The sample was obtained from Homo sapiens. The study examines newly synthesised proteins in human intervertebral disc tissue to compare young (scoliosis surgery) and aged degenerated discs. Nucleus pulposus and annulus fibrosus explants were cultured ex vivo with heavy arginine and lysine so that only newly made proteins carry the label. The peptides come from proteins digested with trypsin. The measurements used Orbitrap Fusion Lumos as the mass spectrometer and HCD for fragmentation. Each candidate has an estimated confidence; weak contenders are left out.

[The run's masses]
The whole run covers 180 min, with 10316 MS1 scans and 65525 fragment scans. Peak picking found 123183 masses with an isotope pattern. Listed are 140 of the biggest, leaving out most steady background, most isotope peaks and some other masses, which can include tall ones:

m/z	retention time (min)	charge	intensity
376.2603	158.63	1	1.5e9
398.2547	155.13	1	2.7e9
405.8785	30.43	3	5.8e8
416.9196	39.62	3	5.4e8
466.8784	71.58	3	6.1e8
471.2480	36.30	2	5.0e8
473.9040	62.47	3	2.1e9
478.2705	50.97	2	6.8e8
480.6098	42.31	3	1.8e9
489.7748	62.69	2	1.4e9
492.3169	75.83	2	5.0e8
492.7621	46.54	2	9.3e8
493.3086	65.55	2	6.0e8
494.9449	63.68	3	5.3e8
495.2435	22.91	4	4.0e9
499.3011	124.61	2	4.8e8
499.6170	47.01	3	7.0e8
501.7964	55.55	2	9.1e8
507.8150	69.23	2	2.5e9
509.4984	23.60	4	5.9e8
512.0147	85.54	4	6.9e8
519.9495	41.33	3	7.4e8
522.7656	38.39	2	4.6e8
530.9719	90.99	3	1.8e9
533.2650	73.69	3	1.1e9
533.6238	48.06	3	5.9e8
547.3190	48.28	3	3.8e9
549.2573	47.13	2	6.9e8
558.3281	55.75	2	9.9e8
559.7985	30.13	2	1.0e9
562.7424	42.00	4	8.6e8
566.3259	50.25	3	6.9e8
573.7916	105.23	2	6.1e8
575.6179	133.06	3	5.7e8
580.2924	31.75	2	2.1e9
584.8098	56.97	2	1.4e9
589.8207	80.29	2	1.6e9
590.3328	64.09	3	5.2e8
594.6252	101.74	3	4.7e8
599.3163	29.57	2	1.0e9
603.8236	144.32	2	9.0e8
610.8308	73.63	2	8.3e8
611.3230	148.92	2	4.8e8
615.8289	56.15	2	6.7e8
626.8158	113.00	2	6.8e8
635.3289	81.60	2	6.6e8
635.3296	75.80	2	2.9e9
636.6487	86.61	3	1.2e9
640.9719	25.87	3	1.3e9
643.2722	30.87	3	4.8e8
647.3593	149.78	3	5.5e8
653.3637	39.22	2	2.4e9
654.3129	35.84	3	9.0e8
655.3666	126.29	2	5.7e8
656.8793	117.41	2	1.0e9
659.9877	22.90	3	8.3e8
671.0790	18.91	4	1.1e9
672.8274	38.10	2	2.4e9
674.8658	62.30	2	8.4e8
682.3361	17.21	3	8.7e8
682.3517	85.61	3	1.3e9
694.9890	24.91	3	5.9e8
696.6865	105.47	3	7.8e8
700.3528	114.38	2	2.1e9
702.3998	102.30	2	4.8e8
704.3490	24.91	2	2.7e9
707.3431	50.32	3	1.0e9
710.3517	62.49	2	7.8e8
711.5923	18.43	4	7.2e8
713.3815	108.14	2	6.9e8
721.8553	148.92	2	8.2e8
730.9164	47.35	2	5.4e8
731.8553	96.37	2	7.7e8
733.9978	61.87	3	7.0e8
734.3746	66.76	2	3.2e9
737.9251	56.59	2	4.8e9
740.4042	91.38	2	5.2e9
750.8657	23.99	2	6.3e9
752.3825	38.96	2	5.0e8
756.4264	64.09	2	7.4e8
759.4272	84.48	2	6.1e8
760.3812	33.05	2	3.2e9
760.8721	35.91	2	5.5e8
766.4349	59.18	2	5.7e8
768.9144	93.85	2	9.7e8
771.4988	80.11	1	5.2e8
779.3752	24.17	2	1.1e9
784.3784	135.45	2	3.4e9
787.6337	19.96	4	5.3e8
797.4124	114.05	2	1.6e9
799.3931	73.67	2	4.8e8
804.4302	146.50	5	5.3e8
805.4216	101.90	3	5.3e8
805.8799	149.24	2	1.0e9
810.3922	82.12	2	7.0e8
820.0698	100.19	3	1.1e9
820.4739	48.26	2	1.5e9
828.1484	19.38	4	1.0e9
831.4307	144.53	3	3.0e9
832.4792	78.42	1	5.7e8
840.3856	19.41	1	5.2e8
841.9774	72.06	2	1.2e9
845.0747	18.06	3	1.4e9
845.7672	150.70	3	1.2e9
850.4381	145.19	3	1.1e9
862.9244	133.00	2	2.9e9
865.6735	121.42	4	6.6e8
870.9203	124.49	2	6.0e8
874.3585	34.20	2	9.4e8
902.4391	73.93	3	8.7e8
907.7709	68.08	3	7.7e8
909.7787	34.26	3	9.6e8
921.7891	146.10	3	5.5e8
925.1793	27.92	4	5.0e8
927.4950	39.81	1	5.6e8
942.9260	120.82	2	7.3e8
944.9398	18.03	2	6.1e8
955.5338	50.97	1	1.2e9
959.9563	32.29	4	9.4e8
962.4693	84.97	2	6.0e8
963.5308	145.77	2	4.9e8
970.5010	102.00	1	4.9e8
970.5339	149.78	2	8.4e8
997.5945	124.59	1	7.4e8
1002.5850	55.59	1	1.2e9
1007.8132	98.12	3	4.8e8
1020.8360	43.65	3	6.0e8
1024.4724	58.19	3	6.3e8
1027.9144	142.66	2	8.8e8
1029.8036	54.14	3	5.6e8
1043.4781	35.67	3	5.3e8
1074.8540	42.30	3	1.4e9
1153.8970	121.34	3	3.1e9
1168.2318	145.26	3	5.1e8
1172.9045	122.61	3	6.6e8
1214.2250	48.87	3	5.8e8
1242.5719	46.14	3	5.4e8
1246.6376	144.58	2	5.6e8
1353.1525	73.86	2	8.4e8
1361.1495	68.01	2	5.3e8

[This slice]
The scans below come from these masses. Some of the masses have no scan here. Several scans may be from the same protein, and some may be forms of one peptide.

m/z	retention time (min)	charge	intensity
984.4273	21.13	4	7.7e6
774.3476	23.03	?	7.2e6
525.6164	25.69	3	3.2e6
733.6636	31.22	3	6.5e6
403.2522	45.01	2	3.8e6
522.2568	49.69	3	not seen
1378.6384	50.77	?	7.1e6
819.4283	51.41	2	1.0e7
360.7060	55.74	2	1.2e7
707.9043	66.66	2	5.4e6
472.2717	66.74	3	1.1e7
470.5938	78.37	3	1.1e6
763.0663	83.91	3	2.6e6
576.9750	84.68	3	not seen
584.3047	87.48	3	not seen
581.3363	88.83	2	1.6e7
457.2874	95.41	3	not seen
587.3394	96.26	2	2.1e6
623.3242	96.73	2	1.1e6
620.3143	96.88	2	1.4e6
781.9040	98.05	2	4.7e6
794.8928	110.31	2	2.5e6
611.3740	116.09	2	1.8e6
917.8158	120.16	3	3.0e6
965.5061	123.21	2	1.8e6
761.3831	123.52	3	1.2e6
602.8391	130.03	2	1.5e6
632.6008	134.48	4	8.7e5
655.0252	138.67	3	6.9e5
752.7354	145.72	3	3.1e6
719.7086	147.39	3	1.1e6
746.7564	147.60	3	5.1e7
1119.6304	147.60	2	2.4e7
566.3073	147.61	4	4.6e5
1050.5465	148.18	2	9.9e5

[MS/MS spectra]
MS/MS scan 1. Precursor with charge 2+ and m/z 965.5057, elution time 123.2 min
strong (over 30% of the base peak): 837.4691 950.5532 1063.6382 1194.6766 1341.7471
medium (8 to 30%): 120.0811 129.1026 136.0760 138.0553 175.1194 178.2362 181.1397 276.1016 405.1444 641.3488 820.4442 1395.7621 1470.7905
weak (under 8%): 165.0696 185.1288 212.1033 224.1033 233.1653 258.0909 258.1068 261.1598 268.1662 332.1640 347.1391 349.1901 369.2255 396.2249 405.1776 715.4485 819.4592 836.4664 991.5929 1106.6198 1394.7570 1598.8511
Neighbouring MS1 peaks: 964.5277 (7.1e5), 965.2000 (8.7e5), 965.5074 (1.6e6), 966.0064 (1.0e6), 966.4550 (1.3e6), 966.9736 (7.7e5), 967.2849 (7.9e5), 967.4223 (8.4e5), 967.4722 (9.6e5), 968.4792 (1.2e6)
Ion assignments:
120.0811	Imm-F
181.1397	y1
185.1288	b2
258.1068	QE internal
268.1662	b3-CH4SO
276.1016	M[Oxidation]Q internal
332.1640	b3
347.1391	AM[Oxidation]Q internal
396.2249	b4-CH4SO
405.1444	M[Oxidation]QE internal
405.1776	QEF internal
641.3488	y6
820.4442	y8-NH3
837.4691	y8
950.5532	y9
1063.6382	y10
1194.6766	y11
1341.7471	y12
1470.7905	y13
1598.8511	y14
Shortlist: {"LAM[Oxidation]QEFMILPVGAANFR[Label:13C(6)]": "99%"}
Source protein: Alpha-enolase (ENO1, P06733)

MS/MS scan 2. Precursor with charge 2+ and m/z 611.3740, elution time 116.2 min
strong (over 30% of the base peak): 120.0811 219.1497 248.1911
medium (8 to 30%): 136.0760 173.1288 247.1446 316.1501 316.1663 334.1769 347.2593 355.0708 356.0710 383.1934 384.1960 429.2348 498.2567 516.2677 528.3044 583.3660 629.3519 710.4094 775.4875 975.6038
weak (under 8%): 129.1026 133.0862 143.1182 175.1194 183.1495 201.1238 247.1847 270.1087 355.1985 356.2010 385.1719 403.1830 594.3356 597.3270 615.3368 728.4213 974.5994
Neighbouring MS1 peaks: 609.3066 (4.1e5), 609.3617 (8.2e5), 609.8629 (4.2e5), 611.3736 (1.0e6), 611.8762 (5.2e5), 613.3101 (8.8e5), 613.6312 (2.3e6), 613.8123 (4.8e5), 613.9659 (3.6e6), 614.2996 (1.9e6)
Ion assignments:
120.0811	Imm-F
173.1288	SI-CO internal
201.1238	SI internal
219.1497	a2
247.1446	b2
248.1911	y2
316.1501	ISD internal
316.1663	b3-H2O
334.1769	b3
347.2593	y3
403.1830	SISD internal
429.2348	ISDL internal
775.4875	y7
975.6038	y9
Shortlist: {"FVSISDLLVPK[Label:2H(4)]": "99%"}
Source protein: Rab GDP dissociation inhibitor beta (GDI2, P50395)

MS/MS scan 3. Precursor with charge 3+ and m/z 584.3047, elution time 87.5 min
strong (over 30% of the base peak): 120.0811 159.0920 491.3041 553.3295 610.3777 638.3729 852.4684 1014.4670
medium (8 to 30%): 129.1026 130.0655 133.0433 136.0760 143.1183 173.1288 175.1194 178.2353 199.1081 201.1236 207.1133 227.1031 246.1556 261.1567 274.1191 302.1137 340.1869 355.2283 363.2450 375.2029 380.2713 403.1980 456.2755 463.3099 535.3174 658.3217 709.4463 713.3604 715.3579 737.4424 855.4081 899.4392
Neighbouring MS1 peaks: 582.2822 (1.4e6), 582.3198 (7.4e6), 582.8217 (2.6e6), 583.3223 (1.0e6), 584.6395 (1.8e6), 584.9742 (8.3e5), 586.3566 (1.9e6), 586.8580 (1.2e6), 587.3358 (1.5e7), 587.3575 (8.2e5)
Ion assignments:
120.0811	Imm-F
133.0433	Imm-C(cam)
159.0920	Imm-W
173.1288	SI-CO internal
199.1081	PT internal
201.1236	SI internal
246.1556	b4 2+
274.1191	DW-CO internal
302.1137	DW internal
355.2283	y3
363.2450	b3
375.2029	QFV internal
403.1980	PTGF internal
456.2755	y4
463.3099	a4
491.3041	b4
535.3174	y5-H2O
553.3295	y5
610.3777	a5
638.3729	b5
709.4463	a6
713.3604	y6
737.4424	b6
852.4684	b7
899.4392	y7
1014.4670	y8
Shortlist: {"R[Label:13C(6)]SIQFVDWC[Carbamidomethyl]PTGFK[Label:2H(4)]": "99%"}
Source protein: Tubulin alpha-1B chain (TUBA1B, P68363) (or a close relative)

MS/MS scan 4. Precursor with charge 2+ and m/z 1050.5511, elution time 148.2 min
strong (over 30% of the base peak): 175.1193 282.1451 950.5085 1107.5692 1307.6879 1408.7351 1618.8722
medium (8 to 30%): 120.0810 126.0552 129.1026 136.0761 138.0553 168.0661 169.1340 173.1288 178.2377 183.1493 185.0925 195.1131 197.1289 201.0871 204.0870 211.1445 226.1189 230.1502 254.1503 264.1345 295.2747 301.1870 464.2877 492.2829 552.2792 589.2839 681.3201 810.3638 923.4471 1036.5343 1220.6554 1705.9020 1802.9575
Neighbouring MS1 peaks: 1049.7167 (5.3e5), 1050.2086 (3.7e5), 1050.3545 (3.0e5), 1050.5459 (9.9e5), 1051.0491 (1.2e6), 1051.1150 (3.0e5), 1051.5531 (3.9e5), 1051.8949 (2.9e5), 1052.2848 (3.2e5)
Ion assignments:
136.0761	Imm-Y
175.1193	y1
183.1493	PL-CO internal
185.0925	PS internal
195.1131	PP internal
201.0871	b2
211.1445	PL internal
264.1345	PPS-H2O internal
282.1451	PPS internal
492.2829	PPSPL internal
552.2792	y4
681.3201	y5
810.3638	y6
923.4471	y7
950.5085	y17 2+
1036.5343	y8
1107.5692	y9
1220.6554	y10
1307.6879	y11
1408.7351	y12
1618.8722	y14
1705.9020	y15
1802.9575	y16
Shortlist: {"EAPPSPLTSLALLEEYVDR": "99%"}
Source protein: EMILIN-3 (EMILIN3, Q9NT22)

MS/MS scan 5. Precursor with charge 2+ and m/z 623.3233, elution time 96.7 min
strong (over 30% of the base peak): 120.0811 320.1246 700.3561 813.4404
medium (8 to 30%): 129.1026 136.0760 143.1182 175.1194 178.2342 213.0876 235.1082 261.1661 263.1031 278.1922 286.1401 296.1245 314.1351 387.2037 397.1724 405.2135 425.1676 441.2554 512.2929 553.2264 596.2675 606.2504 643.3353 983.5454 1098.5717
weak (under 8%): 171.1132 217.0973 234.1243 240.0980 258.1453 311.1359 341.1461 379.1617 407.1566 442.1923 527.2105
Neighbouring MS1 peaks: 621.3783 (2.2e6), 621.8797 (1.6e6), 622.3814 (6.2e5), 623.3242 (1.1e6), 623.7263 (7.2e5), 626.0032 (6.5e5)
Ion assignments:
120.0811	Imm-F
136.0760	Imm-Y
143.1182	GI-CO internal
171.1132	GI internal
235.1082	a2
261.1661	y2-NH3
263.1031	b2
278.1922	y2
286.1401	DGI internal
320.1246	b3
441.2554	y3
512.2929	y4
643.3353	y5
700.3561	y6
813.4404	y7
983.5454	y9
1098.5717	y10
Shortlist: {"FDGILGMAYPR[Label:13C(6)]": "99%"}
Source protein: Cathepsin D (CTSD, P07339)

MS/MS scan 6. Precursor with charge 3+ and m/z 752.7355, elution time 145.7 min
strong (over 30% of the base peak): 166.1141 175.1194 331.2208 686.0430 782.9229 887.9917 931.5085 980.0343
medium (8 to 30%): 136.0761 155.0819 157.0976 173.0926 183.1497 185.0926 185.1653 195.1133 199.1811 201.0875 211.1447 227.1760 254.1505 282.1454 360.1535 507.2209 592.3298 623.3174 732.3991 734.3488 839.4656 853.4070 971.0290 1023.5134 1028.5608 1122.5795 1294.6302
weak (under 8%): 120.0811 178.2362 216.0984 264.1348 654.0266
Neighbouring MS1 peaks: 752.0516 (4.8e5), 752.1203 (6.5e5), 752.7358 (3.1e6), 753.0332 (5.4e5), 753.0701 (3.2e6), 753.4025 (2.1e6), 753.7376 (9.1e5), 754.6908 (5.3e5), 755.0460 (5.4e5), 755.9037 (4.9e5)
Compared with scan 4, this peptide measures about 156.10 Da heavier. Shared peaks include scan 4's b2 and y1. Shifted by that mass, divided by the ion's charge: that scan's y17 2+ to 1028.5608 (y18 2+ here).
Ion assignments:
136.0761	Imm-Y
157.0976	PS-CO internal
166.1141	y2 2+
173.0926	a2
175.1194	y1
183.1497	PL-CO internal
185.0926	PS internal
195.1133	PP internal
199.1811	LL-CO internal
201.0875	b2
211.1447	PL internal
227.1760	LL internal
264.1348	PPS-H2O internal
282.1454	PPS internal
331.2208	y2
686.0430	y18 3+
732.3991	y12 2+
782.9229	y13 2+
839.4656	y14 2+
887.9917	y15 2+
931.5085	y16 2+
971.0290	y17-H2O 2+
980.0343	y17 2+
1028.5608	y18 2+
Shortlist: {"EAPPSPLTSLALLEEYVDRR": "90%"}
Source protein: EMILIN-3 (EMILIN3, Q9NT22)

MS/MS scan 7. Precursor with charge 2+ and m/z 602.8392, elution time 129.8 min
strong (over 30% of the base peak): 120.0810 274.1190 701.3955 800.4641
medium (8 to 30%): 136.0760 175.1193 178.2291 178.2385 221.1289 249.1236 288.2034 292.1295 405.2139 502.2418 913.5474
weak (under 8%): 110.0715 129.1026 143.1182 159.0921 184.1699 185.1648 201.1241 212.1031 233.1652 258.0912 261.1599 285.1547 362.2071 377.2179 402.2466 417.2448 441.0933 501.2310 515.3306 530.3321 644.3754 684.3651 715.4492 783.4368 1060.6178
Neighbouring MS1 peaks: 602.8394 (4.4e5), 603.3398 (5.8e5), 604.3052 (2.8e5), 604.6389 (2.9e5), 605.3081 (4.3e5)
Ion assignments:
120.0810	Imm-F
175.1193	y1
233.1652	FL-CO internal
261.1599	FL internal
274.1190	b2-H2O
285.1547	GNL internal
288.2034	y2
292.1295	b2
377.2179	a3
405.2139	b3
417.2448	y3
530.3321	y4
644.3754	y5
684.3651	y6-NH3
701.3955	y6
783.4368	y7-NH3
800.4641	y7
913.5474	y8
1060.6178	y9
Shortlist: {"[Carbamyl]-TFLVGNLEIR": "90%"}
Source protein: Cartilage intermediate layer protein 1 (CILP, O75339)

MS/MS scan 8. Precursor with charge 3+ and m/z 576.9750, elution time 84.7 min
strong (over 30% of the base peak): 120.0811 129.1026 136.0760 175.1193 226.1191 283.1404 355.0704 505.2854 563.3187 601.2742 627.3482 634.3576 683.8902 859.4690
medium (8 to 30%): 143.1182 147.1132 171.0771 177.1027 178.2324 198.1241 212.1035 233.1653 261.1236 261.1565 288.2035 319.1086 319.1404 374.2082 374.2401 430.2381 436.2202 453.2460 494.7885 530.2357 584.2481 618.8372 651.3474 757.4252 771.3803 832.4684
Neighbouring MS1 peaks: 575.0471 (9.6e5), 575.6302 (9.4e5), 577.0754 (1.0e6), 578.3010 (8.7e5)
Ion assignments:
120.0811	Imm-F
129.1026	y1-H2O
136.0760	Imm-Y
147.1132	y1
177.1027	a1
261.1565	y2
283.1404	PNA internal
319.1404	b2
374.2082	PYL internal
374.2401	y3
430.2381	y7 2+
453.2460	PNAIG internal
530.2357	b4
584.2481	b5-NH3
601.2742	b5
634.3576	y5
771.3803	b7
859.4690	y7
Shortlist: {"[Carbamidomethyl]-FNPNAIGVPQPYLNK": "70%"}
Source protein: Cartilage intermediate layer protein 1 (CILP, O75339), if the peptide is right

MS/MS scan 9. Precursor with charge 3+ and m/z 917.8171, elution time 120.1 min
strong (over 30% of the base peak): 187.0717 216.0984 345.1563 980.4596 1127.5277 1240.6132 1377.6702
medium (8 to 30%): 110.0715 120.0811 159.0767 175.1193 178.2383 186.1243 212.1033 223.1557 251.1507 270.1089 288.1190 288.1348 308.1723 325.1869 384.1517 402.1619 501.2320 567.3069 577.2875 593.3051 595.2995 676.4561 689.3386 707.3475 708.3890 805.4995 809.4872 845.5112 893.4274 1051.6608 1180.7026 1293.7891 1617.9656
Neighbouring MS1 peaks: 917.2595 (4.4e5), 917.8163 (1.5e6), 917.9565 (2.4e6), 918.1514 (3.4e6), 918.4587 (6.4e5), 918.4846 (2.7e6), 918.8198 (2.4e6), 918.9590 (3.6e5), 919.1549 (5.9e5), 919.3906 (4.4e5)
Ion assignments:
120.0811	Imm-F
159.0767	a2
187.0717	b2
270.1089	b3-H2O
288.1190	b3
325.1869	PNI internal
384.1517	b4-H2O
402.1619	b4
501.2320	b5
676.4561	y6
805.4995	y7
809.4872	y14 2+
1051.6608	y9
1180.7026	y10
1293.7891	y11
1617.9656	y14
Shortlist: {"DATNVGDEGGFAPNILENK[Label:2H(4)]EGLELLK[Label:2H(4)]": "90%"}
Source protein: Alpha-enolase (ENO1, P06733)

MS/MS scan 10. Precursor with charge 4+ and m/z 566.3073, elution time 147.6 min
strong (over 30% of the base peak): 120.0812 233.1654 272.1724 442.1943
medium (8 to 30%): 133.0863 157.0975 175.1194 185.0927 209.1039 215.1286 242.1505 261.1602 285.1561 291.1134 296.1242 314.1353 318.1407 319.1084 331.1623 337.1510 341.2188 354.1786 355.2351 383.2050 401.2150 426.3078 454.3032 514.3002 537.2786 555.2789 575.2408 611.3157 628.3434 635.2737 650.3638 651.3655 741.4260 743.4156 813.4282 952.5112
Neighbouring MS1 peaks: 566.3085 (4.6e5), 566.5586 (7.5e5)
Ion assignments: -
Shortlist: no reliable match

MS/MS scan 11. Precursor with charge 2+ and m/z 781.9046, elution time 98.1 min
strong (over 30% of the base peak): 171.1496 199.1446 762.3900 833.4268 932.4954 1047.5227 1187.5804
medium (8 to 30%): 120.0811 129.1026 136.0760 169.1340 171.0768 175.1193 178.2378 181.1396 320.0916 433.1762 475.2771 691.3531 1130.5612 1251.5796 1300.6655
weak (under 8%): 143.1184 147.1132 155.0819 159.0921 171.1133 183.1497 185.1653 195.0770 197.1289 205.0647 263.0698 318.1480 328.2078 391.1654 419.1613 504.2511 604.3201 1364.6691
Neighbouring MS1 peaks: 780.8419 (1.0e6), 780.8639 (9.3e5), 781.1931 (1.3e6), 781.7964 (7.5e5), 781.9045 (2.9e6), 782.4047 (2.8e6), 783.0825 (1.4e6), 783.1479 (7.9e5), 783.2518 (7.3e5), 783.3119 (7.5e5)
Ion assignments:
120.0811	Imm-F
143.1184	IG-CO internal
171.1133	IG internal
171.1496	a2
181.1396	y1
199.1446	b2
205.0647	GM[Oxidation] internal
263.0698	M[Oxidation]D internal
318.1480	IGM[Oxidation] internal
320.0916	GM[Oxidation]D internal
328.2078	y2
419.1613	GM[Oxidation]DV internal
433.1762	IGM[Oxidation]D internal
475.2771	y3
604.3201	y4
691.3531	y5
762.3900	y6
833.4268	y7
932.4954	y8
1047.5227	y9
1130.5612	y10-CH4SO
1187.5804	y11-CH4SO
1251.5796	y11
1300.6655	y12-CH4SO
1364.6691	y12
Shortlist: {"VVIGM[Oxidation]DVAASEFFR[Label:13C(6)]": "99%"}
Source protein: Alpha-enolase (ENO1, P06733)

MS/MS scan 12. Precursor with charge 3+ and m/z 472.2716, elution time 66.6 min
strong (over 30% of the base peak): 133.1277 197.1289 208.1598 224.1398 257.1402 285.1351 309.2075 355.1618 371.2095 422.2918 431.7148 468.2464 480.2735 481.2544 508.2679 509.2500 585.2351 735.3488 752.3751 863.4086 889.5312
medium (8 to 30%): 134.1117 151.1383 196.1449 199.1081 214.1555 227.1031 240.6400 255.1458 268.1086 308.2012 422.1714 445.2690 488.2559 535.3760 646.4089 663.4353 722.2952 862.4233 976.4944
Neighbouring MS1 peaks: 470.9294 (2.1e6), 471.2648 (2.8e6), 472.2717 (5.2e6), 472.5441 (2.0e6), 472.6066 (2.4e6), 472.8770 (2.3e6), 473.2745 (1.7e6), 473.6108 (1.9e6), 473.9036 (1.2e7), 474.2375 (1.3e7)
Ion assignments:
133.1277	y1-H2O
134.1117	y1-NH3
151.1383	y1
199.1081	PE-CO internal
208.1598	y2
214.1555	a2
224.1398	b2-H2O
227.1031	PE internal
257.1402	FH-CO internal
285.1351	FH internal
309.2075	y3
355.1618	PEQ internal
371.2095	b3-H2O
422.2918	y4
431.7148	b7-H2O 2+
445.2690	y8 2+
468.2464	PEQL internal
488.2559	b8-H2O 2+
508.2679	b4-H2O
509.2500	b4-NH3
535.3760	y5
646.4089	y6-NH3
663.4353	y6
735.3488	b6-NH3
752.3751	b6
862.4233	b7-H2O
863.4086	b7-NH3
889.5312	y8
976.4944	b8-NH3
Shortlist: {"QLFHPEQLITGK[Label:2H(4)]": "99%"}
Source protein: Tubulin alpha-1B chain (TUBA1B, P68363) (or a close relative)

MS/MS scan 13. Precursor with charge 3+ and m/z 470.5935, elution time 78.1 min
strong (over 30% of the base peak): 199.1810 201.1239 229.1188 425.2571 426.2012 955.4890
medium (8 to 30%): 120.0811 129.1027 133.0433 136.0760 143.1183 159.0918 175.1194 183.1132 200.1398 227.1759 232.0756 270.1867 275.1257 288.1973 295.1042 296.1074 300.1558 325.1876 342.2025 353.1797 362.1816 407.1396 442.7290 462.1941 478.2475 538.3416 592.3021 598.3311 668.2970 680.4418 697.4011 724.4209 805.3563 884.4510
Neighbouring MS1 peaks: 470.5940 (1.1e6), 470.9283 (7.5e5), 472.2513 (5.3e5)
Ion assignments:
133.0433	Imm-C(cam)
159.0918	Imm-W
199.1810	a2
227.1759	b2
270.1867	y2-H2O
288.1973	y2
300.1558	DIA internal
342.2025	b3
425.2571	y3
442.7290	y6 2+
478.2475	y7 2+
538.3416	y4
592.3021	y9 2+
724.4209	y5
884.4510	y6
955.4890	y7
Shortlist: {"LLDIAC[Carbamidomethyl]WIHHK[Label:2H(4)]": "99%"}
Source protein: Cathepsin D (CTSD, P07339)

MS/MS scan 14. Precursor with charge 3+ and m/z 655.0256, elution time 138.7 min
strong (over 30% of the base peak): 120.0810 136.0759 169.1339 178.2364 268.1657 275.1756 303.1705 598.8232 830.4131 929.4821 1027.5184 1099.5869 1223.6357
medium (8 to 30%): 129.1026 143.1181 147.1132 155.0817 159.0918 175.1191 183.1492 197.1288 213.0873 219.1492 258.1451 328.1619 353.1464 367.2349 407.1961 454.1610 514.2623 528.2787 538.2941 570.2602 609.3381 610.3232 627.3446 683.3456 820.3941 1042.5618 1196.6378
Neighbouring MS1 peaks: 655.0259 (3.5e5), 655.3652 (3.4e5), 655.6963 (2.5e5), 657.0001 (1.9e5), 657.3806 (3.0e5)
Ion assignments:
120.0810	Imm-F
328.1619	VNN internal
514.2623	y8 2+
528.2787	b5
538.2941	y4
609.3381	b6-H2O
610.3232	b6-NH3
627.3446	b6
1027.5184	y8
1223.6357	y10
Shortlist: {"ISVNNVLPVFDNLMQQK[Label:2H(4)]": "70%"}
Source protein: Cathepsin D (CTSD, P07339), if the peptide is right

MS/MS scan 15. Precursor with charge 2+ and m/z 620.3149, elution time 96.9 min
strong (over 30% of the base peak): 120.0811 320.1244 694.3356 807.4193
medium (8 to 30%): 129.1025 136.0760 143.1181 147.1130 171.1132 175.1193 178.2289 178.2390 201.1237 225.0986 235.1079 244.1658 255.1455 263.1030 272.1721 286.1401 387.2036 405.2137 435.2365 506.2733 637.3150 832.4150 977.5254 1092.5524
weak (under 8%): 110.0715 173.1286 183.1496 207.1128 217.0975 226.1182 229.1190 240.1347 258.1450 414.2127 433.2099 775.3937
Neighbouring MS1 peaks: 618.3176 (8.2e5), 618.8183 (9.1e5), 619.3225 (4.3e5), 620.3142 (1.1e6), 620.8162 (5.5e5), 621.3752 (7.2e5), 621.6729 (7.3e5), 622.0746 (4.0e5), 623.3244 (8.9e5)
Relative to scan 5, the neutral mass is about 6.02 Da lighter. The peaks in common include scan 5's b2 and b3. Moved by the same mass: scan 5's y2 to 272.1721, y3 to 435.2365, y4 to 506.2733, y5 to 637.3150, y6 to 694.3356.
Ion assignments:
120.0811	Imm-F
136.0760	Imm-Y
143.1181	GI-CO internal
171.1132	GI internal
175.1193	y1
235.1079	a2
255.1455	y2-NH3
263.1030	b2
272.1721	y2
286.1401	DGI internal
320.1244	b3
405.2137	a4
433.2099	b4
435.2365	y3
506.2733	y4
637.3150	y5
694.3356	y6
807.4193	y7
977.5254	y9
1092.5524	y10
Shortlist: {"FDGILGMAYPR": "99%"}
Source protein: Cathepsin D (CTSD, P07339)

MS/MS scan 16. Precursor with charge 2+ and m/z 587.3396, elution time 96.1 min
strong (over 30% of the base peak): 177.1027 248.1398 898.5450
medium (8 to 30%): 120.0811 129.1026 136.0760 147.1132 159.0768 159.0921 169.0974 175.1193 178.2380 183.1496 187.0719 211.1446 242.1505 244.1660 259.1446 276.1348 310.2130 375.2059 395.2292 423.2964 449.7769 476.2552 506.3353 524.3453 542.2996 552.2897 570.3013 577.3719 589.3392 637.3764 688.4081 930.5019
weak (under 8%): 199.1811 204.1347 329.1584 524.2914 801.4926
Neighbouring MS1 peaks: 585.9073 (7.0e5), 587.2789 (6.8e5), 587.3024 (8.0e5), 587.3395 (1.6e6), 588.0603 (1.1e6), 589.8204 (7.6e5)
Ion assignments:
120.0811	Imm-F
129.1026	y1-H2O
147.1132	y1
169.0974	AP internal
177.1027	a1
183.1496	PI-CO internal
211.1446	PI internal
244.1660	y2
248.1398	a2
276.1348	b2
310.2130	PIV internal
375.2059	y3
423.2964	PIVL internal
449.7769	y8 2+
476.2552	y4
524.3453	PIVLT internal
589.3392	y5
688.4081	y6
801.4926	y7
898.5450	y8
Shortlist: {"[Carbamidomethyl]-FAPIVLTMPK": "65%"}
Source protein: Cartilage intermediate layer protein 1 (CILP, O75339), if the peptide is right

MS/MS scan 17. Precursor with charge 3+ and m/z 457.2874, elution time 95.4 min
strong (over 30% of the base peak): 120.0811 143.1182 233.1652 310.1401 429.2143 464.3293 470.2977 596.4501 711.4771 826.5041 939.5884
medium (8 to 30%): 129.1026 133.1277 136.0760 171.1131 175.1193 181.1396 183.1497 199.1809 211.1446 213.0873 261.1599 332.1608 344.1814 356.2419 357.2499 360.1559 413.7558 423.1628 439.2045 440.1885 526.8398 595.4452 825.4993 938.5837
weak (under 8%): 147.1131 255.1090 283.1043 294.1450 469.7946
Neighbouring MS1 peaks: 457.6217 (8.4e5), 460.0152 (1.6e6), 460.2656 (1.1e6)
Ion assignments:
120.0811	Imm-F
143.1182	a2
171.1131	b2
181.1396	y1
233.1652	LF-CO internal
261.1599	LF internal
356.2419	y6 2+
413.7558	y7 2+
464.3293	y4
470.2977	y8 2+
526.8398	y9 2+
596.4501	y5
711.4771	y6
826.5041	y7
939.5884	y8
Shortlist: {"GLFIIDDK[Label:2H(4)]GILR[Label:13C(6)]": "99%"}
Source protein: Peroxiredoxin-1 (PRDX1, Q06830) (or a close relative)

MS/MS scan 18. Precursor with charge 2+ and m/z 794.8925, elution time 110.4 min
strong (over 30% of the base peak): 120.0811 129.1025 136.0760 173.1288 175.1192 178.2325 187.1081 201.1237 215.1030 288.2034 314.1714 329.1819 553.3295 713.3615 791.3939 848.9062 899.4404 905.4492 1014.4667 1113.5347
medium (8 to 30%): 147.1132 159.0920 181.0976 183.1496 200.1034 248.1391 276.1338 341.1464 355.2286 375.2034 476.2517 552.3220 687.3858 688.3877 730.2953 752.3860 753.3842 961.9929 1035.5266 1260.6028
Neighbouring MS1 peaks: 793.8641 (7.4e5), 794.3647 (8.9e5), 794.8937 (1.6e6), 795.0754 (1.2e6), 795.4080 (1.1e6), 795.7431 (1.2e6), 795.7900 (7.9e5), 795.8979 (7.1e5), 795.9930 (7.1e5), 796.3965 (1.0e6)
Relative to scan 3, the neutral mass is about 162.12 Da lighter. Recurring here: scan 3's y3, y5, y6, y7 and y8. Moved by the same mass: that scan's b3 to 201.1237 (b2 here), b4 to 329.1819 (b3 here), b5 to 476.2517 (b4 here).
Ion assignments:
120.0811	Imm-F
159.0920	Imm-W
173.1288	a2
187.1081	VD-CO internal
201.1237	b2
215.1030	VD internal
248.1391	QF-CO internal
276.1338	QF internal
329.1819	b3
355.2286	y3
375.2034	QFV internal
476.2517	b4
553.3295	y5
713.3615	y6
899.4404	y7
1014.4667	y8
1113.5347	y9
1260.6028	y10
Shortlist: {"SIQFVDWC[Carbamidomethyl]PTGFK[Label:2H(4)]": "99%"}
Source protein: Tubulin alpha-1B chain (TUBA1B, P68363) (or a close relative)

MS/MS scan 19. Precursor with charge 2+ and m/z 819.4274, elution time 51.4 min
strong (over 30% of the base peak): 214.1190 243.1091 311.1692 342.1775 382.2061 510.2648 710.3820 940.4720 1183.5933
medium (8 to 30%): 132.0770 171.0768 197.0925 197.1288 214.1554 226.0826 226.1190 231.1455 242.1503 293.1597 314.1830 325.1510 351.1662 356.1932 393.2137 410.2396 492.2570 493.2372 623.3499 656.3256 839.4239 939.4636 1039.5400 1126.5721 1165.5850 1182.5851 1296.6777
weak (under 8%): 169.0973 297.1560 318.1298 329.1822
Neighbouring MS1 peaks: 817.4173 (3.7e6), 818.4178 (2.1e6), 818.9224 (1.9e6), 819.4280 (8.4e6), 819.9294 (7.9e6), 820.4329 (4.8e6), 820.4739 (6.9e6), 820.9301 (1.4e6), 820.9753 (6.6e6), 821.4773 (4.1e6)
Ion assignments:
197.0925	b2-NH3
214.1190	b2
214.1554	QI-CO internal
242.1503	QI internal
243.1091	NQ internal
293.1597	y2-H2O
311.1692	y2
314.1830	a3
318.1298	TES internal
325.1510	b3-NH3
329.1822	SLQ internal
342.1775	b3
356.1932	NQI internal
382.2061	y3
492.2570	y4-H2O
493.2372	y4-NH3
510.2648	y4
623.3499	y5
710.3820	y6
839.4239	y7
940.4720	y8
1039.5400	y9
1126.5721	y10
1165.5850	y11-H2O
1183.5933	y11
1296.6777	y12
Shortlist: {"VNQIGSVTESLQAC[Carbamidomethyl]K[Label:2H(4)]": "95%", "VNQIGSVTESIQAC[Carbamidomethyl]K[Label:2H(4)]": "5%"}
Source protein: Alpha-enolase (ENO1, P06733) (or a close relative)

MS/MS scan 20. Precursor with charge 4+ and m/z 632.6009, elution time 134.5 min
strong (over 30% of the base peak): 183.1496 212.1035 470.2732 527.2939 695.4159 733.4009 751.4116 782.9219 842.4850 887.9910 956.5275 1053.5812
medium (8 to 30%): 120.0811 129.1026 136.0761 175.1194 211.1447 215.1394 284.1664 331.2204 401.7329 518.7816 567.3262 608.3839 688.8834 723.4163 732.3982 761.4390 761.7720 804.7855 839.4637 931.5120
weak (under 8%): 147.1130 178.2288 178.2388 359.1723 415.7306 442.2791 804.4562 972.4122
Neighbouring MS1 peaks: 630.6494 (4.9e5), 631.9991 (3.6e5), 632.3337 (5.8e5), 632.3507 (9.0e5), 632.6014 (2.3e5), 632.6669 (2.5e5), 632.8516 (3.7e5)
Ion assignments:
136.0761	Imm-Y
175.1194	y1
284.1664	b5 2+
331.2204	y2
415.7306	b8-H2O 2+
442.2791	a4
470.2732	b4
567.3262	b5
688.8834	y11 2+
723.4163	a7
732.3982	y12 2+
733.4009	b7-H2O
751.4116	b7
782.9219	y13 2+
839.4637	y14 2+
887.9910	y15 2+
931.5120	y16 2+
Shortlist: {"LREAPPSPLTSLALLEEYVDRR with an M+2 precursor": "90%"}
Source protein: EMILIN-3 (EMILIN3, Q9NT22)

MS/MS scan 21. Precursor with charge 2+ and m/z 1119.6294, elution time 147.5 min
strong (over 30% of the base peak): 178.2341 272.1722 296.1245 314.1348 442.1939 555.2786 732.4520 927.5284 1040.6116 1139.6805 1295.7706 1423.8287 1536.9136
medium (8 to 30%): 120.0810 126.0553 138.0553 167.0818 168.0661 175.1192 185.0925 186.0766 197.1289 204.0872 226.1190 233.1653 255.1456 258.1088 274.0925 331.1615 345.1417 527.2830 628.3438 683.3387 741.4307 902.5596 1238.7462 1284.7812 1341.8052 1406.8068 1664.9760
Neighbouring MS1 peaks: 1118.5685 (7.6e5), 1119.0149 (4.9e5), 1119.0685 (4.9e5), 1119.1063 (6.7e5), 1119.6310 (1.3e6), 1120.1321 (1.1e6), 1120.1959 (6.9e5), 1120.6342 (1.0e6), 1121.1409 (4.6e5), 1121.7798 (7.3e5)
Ion assignments:
120.0810	Imm-F
167.0818	PS-H2O internal
175.1192	y1
185.0925	PS internal
233.1653	a2
255.1456	y2-NH3
258.1088	EQ internal
272.1722	y2
296.1245	PSE-H2O internal
314.1348	PSE internal
345.1417	SEQ internal
442.1939	PSEQ internal
555.2786	PSEQI internal
628.3438	y5
683.3387	PSEQIQ internal
741.4307	y6
927.5284	y8
1040.6116	y9
1139.6805	y10
1238.7462	y11
1295.7706	y12
1406.8068	y13-NH3
1423.8287	y13
1536.9136	y14
1664.9760	y15
Shortlist: {"FLPSEQIQGVVISVINLEPR": "99%"}
Source protein: Cartilage intermediate layer protein 1 (CILP, O75339)

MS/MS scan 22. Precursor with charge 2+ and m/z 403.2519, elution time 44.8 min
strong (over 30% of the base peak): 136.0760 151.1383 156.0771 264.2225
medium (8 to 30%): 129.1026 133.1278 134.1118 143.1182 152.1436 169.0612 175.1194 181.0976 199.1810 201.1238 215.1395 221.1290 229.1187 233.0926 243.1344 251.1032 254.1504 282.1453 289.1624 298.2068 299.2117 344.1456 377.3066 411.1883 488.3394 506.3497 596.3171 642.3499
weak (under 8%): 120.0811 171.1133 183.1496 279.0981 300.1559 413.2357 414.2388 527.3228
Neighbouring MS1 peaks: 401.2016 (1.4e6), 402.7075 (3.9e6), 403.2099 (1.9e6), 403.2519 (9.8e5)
Ion assignments:
133.1278	y1-H2O
134.1118	y1-NH3
151.1383	y1
152.1436	y1 isotope
169.0612	b2-H2O
264.2225	y2
282.1453	b3-H2O
300.1559	b3
377.3066	y3
411.1883	b4-H2O
488.3394	y4-H2O
506.3497	y4
Shortlist: {"EGLELLK[Label:2H(4)]": "99%"}
Source protein: Alpha-enolase (ENO1, P06733) (or a close relative)

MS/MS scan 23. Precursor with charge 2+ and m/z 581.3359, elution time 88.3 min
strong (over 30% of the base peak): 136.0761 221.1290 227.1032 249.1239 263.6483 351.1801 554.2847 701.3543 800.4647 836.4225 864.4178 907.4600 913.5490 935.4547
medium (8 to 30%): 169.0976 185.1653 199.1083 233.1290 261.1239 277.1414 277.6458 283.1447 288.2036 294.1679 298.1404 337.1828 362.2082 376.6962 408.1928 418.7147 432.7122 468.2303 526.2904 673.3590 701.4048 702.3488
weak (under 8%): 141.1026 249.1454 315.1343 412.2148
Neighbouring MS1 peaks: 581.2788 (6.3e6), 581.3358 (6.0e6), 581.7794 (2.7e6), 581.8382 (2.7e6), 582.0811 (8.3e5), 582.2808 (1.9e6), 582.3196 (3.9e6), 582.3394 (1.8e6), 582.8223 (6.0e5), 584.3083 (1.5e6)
Against scan 7, this peptide measures about 43.01 Da lighter. Shared peaks include scan 7's y2, y7 and y8. Shifted by that mass: scan 7's b2 to 249.1239, b3 to 362.2082.
Ion assignments:
221.1290	a2
249.1239	b2
288.2036	y2
362.2082	b3
800.4647	y7
913.5490	y8
Shortlist: {"TFLVGNLEIR": "90%"}
Source protein: Cartilage intermediate layer protein 1 (CILP, O75339)

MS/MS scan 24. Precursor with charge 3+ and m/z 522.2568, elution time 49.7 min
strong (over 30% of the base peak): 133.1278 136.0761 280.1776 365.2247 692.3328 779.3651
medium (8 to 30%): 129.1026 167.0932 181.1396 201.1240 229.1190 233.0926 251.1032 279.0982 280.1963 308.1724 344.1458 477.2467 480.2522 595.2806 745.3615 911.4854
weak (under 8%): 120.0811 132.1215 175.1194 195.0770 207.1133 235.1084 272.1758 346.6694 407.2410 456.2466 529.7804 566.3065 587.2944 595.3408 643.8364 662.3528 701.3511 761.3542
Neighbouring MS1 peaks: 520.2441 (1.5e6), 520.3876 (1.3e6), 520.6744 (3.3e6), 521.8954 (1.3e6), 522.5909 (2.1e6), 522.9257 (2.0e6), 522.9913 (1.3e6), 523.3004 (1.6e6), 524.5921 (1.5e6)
Ion assignments:
120.0811	Imm-F
136.0761	Imm-Y
181.1396	y1
201.1240	DL-CO internal
229.1190	DL internal
251.1032	a2
279.0982	b2
280.1963	FK[Label:2H(4)] internal
344.1458	DLD internal
346.6694	y6 2+
365.2247	y3
456.2466	y8 2+
480.2522	y4
529.7804	y9 2+
587.2944	y10 2+
595.2806	y5
643.8364	y11 2+
692.3328	y6
701.3511	y12 2+
761.3542	y7-H2O
779.3651	y7
911.4854	y8
Shortlist: {"YDLDFK[Label:2H(4)]SPDDPSR[Label:13C(6)]": "99%"}
Source protein: Alpha-enolase (ENO1, P06733)

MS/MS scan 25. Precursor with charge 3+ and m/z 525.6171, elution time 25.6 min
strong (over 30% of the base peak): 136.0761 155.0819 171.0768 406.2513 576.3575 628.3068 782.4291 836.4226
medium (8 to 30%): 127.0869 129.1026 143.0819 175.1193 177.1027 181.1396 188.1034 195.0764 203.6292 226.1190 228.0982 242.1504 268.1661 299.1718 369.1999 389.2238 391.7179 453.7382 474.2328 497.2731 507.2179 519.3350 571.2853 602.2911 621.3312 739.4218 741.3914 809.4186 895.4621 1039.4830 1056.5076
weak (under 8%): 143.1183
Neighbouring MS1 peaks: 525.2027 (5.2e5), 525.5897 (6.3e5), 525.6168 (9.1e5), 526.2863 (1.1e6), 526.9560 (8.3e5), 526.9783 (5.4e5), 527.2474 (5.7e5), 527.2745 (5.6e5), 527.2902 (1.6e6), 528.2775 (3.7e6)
Ion assignments:
136.0761	Imm-Y
181.1396	y1
203.6292	y3 2+
268.1661	GIP internal
389.2238	y3-NH3
406.2513	y3
519.3350	y4
576.3575	y5
621.3312	b5
739.4218	y6
836.4226	b7
1039.4830	b9-NH3
1056.5076	b9
Shortlist: {"LTR[Label:13C(6)]DETNYGIPQR[Label:13C(6)]": "99%"}
Source protein: Small ribosomal subunit protein RACK1 (RACK1, P63244)

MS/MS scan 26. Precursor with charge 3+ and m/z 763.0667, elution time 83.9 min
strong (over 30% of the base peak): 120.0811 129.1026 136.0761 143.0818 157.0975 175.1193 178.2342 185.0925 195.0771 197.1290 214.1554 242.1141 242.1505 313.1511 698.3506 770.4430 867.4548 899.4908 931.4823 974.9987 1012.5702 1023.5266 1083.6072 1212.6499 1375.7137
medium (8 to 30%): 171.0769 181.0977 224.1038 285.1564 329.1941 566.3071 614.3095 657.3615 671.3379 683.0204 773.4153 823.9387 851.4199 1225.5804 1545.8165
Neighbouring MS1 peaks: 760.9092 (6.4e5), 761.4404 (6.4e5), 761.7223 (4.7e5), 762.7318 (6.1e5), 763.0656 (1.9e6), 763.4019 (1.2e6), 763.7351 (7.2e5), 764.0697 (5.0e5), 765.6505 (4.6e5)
Ion assignments:
136.0761	Imm-Y
143.0818	b2
157.0975	PS-CO internal
185.0925	PS internal
197.1290	VP internal
214.1554	a3
224.1038	PSG-H2O internal
242.1141	PSG internal
242.1505	b3
313.1511	PSGA internal
657.3615	y5
770.4430	y6
773.4153	y13 2+
823.9387	y14 2+
867.4548	y15 2+
899.4908	y7
931.4823	y17 2+
974.9987	y18 2+
1012.5702	y8
1023.5266	y19 2+
1083.6072	y9
1212.6499	y10
1375.7137	y11
1545.8165	y13
Shortlist: {"AAVPSGASTGIYEALELR[Label:13C(6)]DNDK[Label:2H(4)]": "99%"}
Source protein: Alpha-enolase (ENO1, P06733)

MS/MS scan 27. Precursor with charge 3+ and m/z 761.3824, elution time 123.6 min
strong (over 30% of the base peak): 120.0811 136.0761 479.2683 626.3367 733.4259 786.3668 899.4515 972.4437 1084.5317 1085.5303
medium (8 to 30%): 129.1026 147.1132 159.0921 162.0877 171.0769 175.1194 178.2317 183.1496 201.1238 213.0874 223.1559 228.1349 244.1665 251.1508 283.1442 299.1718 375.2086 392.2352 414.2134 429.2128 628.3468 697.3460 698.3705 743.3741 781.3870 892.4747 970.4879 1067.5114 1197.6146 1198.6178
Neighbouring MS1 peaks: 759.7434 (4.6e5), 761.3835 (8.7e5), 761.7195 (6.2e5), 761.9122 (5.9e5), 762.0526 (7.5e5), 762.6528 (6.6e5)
Ion assignments:
120.0811	Imm-F
136.0761	Imm-Y
223.1559	a2
228.1349	IN internal
251.1508	b2
299.1718	INA internal
375.2086	y3-NH3
392.2352	y3
414.2134	b3
429.2128	b8 2+
479.2683	y4
626.3367	y5
628.3468	b5
743.3741	b6
786.3668	y6
899.4515	y7
970.4879	y8
972.4437	b9
1067.5114	b10-H2O
1084.5317	y9
1085.5303	b10
1197.6146	y10
1198.6178	b11
Shortlist: {"HLYTLDGGDIINALC[Carbamidomethyl]FSPNR[Label:13C(6)]": "99%"}
Source protein: Small ribosomal subunit protein RACK1 (RACK1, P63244)

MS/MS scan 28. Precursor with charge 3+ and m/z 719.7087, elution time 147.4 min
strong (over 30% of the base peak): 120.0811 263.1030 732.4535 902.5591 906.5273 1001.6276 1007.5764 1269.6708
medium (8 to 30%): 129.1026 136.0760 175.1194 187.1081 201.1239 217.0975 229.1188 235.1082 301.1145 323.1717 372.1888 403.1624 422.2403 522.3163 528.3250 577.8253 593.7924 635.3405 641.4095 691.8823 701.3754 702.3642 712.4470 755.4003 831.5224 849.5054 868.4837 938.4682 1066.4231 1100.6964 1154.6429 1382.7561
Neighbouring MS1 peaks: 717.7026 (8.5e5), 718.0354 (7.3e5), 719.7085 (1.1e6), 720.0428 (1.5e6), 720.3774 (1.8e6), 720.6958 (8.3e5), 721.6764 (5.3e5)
Ion assignments:
120.0811	Imm-F
136.0760	Imm-Y
201.1239	DL-CO internal
229.1188	DL internal
235.1082	a2
263.1030	b2
301.1145	GQD internal
528.3250	y4
577.8253	y10 2+
635.3405	y11 2+
641.4095	y5
691.8823	y12 2+
712.4470	y6
849.5054	y7
906.5273	y8
1007.5764	y9
1154.6429	y10
1269.6708	y11
1382.7561	y12
Shortlist: {"FDLGQDVIDFTGHALALYR[Label:13C(6)]": "99%"}
Source protein: Rab GDP dissociation inhibitor beta (GDI2, P50395) (or a close relative)

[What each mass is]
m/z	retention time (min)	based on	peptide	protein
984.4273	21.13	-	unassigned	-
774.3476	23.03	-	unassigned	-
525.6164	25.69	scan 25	LTR[Label:13C(6)]DETNYGIPQR[Label:13C(6)]	RACK1
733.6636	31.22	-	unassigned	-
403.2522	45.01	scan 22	EGLELLK[Label:2H(4)]	ENO1 (or a close relative)
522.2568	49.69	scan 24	YDLDFK[Label:2H(4)]SPDDPSR[Label:13C(6)]	ENO1
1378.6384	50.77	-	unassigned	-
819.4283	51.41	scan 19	VNQIGSVTESLQAC[Carbamidomethyl]K[Label:2H(4)]	ENO1 (or a close relative)
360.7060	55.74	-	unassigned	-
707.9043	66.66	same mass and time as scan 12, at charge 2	QLFHPEQLITGK[Label:2H(4)]	TUBA1B (or a close relative)
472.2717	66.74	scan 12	QLFHPEQLITGK[Label:2H(4)]	TUBA1B (or a close relative)
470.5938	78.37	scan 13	LLDIAC[Carbamidomethyl]WIHHK[Label:2H(4)]	CTSD
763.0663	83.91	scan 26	AAVPSGASTGIYEALELR[Label:13C(6)]DNDK[Label:2H(4)]	ENO1
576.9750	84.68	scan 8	[Carbamidomethyl]-FNPNAIGVPQPYLNK (uncertain)	CILP, if the peptide is right
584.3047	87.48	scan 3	R[Label:13C(6)]SIQFVDWC[Carbamidomethyl]PTGFK[Label:2H(4)]	TUBA1B (or a close relative)
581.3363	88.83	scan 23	TFLVGNLEIR	CILP
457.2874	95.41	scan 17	GLFIIDDK[Label:2H(4)]GILR[Label:13C(6)]	PRDX1 (or a close relative)
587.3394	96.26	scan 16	[Carbamidomethyl]-FAPIVLTMPK (uncertain)	CILP, if the peptide is right
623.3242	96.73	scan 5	FDGILGMAYPR[Label:13C(6)]	CTSD
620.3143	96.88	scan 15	FDGILGMAYPR	CTSD
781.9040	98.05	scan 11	VVIGM[Oxidation]DVAASEFFR[Label:13C(6)]	ENO1
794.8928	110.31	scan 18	SIQFVDWC[Carbamidomethyl]PTGFK[Label:2H(4)]	TUBA1B (or a close relative)
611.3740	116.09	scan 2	FVSISDLLVPK[Label:2H(4)]	GDI2
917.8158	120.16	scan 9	DATNVGDEGGFAPNILENK[Label:2H(4)]EGLELLK[Label:2H(4)]	ENO1
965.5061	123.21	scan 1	LAM[Oxidation]QEFMILPVGAANFR[Label:13C(6)]	ENO1
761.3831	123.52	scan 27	HLYTLDGGDIINALC[Carbamidomethyl]FSPNR[Label:13C(6)]	RACK1
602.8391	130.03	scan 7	[Carbamyl]-TFLVGNLEIR	CILP
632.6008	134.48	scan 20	LREAPPSPLTSLALLEEYVDRR with an M+2 precursor	EMILIN3
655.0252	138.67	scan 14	ISVNNVLPVFDNLMQQK[Label:2H(4)] (uncertain)	CTSD, if the peptide is right
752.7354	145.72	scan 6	EAPPSPLTSLALLEEYVDRR	EMILIN3
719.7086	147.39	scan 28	FDLGQDVIDFTGHALALYR[Label:13C(6)]	GDI2 (or a close relative)
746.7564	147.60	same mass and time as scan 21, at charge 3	FLPSEQIQGVVISVINLEPR	CILP
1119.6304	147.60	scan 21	FLPSEQIQGVVISVINLEPR	CILP
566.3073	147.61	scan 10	unassigned	-
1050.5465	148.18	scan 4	EAPPSPLTSLALLEEYVDR	EMILIN3

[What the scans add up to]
- Scans 1, 9, 11, 19, 22, 24 and 26: 7 peptides of Alpha-enolase (ENO1, P06733). These scans cover residues 33-54, 163-179, 203-228, 240-253, 257-269 and 344-358 of its 434 residues. 2 of the peptides could also come from a close relative.
- Scans 2 and 28: 2 peptides of Rab GDP dissociation inhibitor beta (GDI2, P50395). These scans cover residues 175-193 and 380-390 of its 445 residues. 1 of the peptides could also come from a close relative.
- Scans 3, 12 and 18: 3 peptides of Tubulin alpha-1B chain (TUBA1B, P68363). These scans cover residues 85-96 and 339-352 of its 451 residues. Each could also come from a close relative.
- Scans 4, 6 and 20: 3 peptides of EMILIN-3 (EMILIN3, Q9NT22). These scans cover residues 286-307 of its 766 residues.
- Scans 5, 13 and 15: 2 peptides of Cathepsin D (CTSD, P07339). These scans cover residues 112-122 and 195-205 of its 412 residues. Scan 14 may belong here too.
- Scans 7, 21 and 23: 2 peptides of Cartilage intermediate layer protein 1 (CILP, O75339). These scans cover residues 728-737 and 764-783 of its 1184 residues. Scans 8 and 16 may belong here too.
- Scans 25 and 27: 2 peptides of Small ribosomal subunit protein RACK1 (RACK1, P63244). These scans cover residues 45-57 and 226-245 of its 317 residues.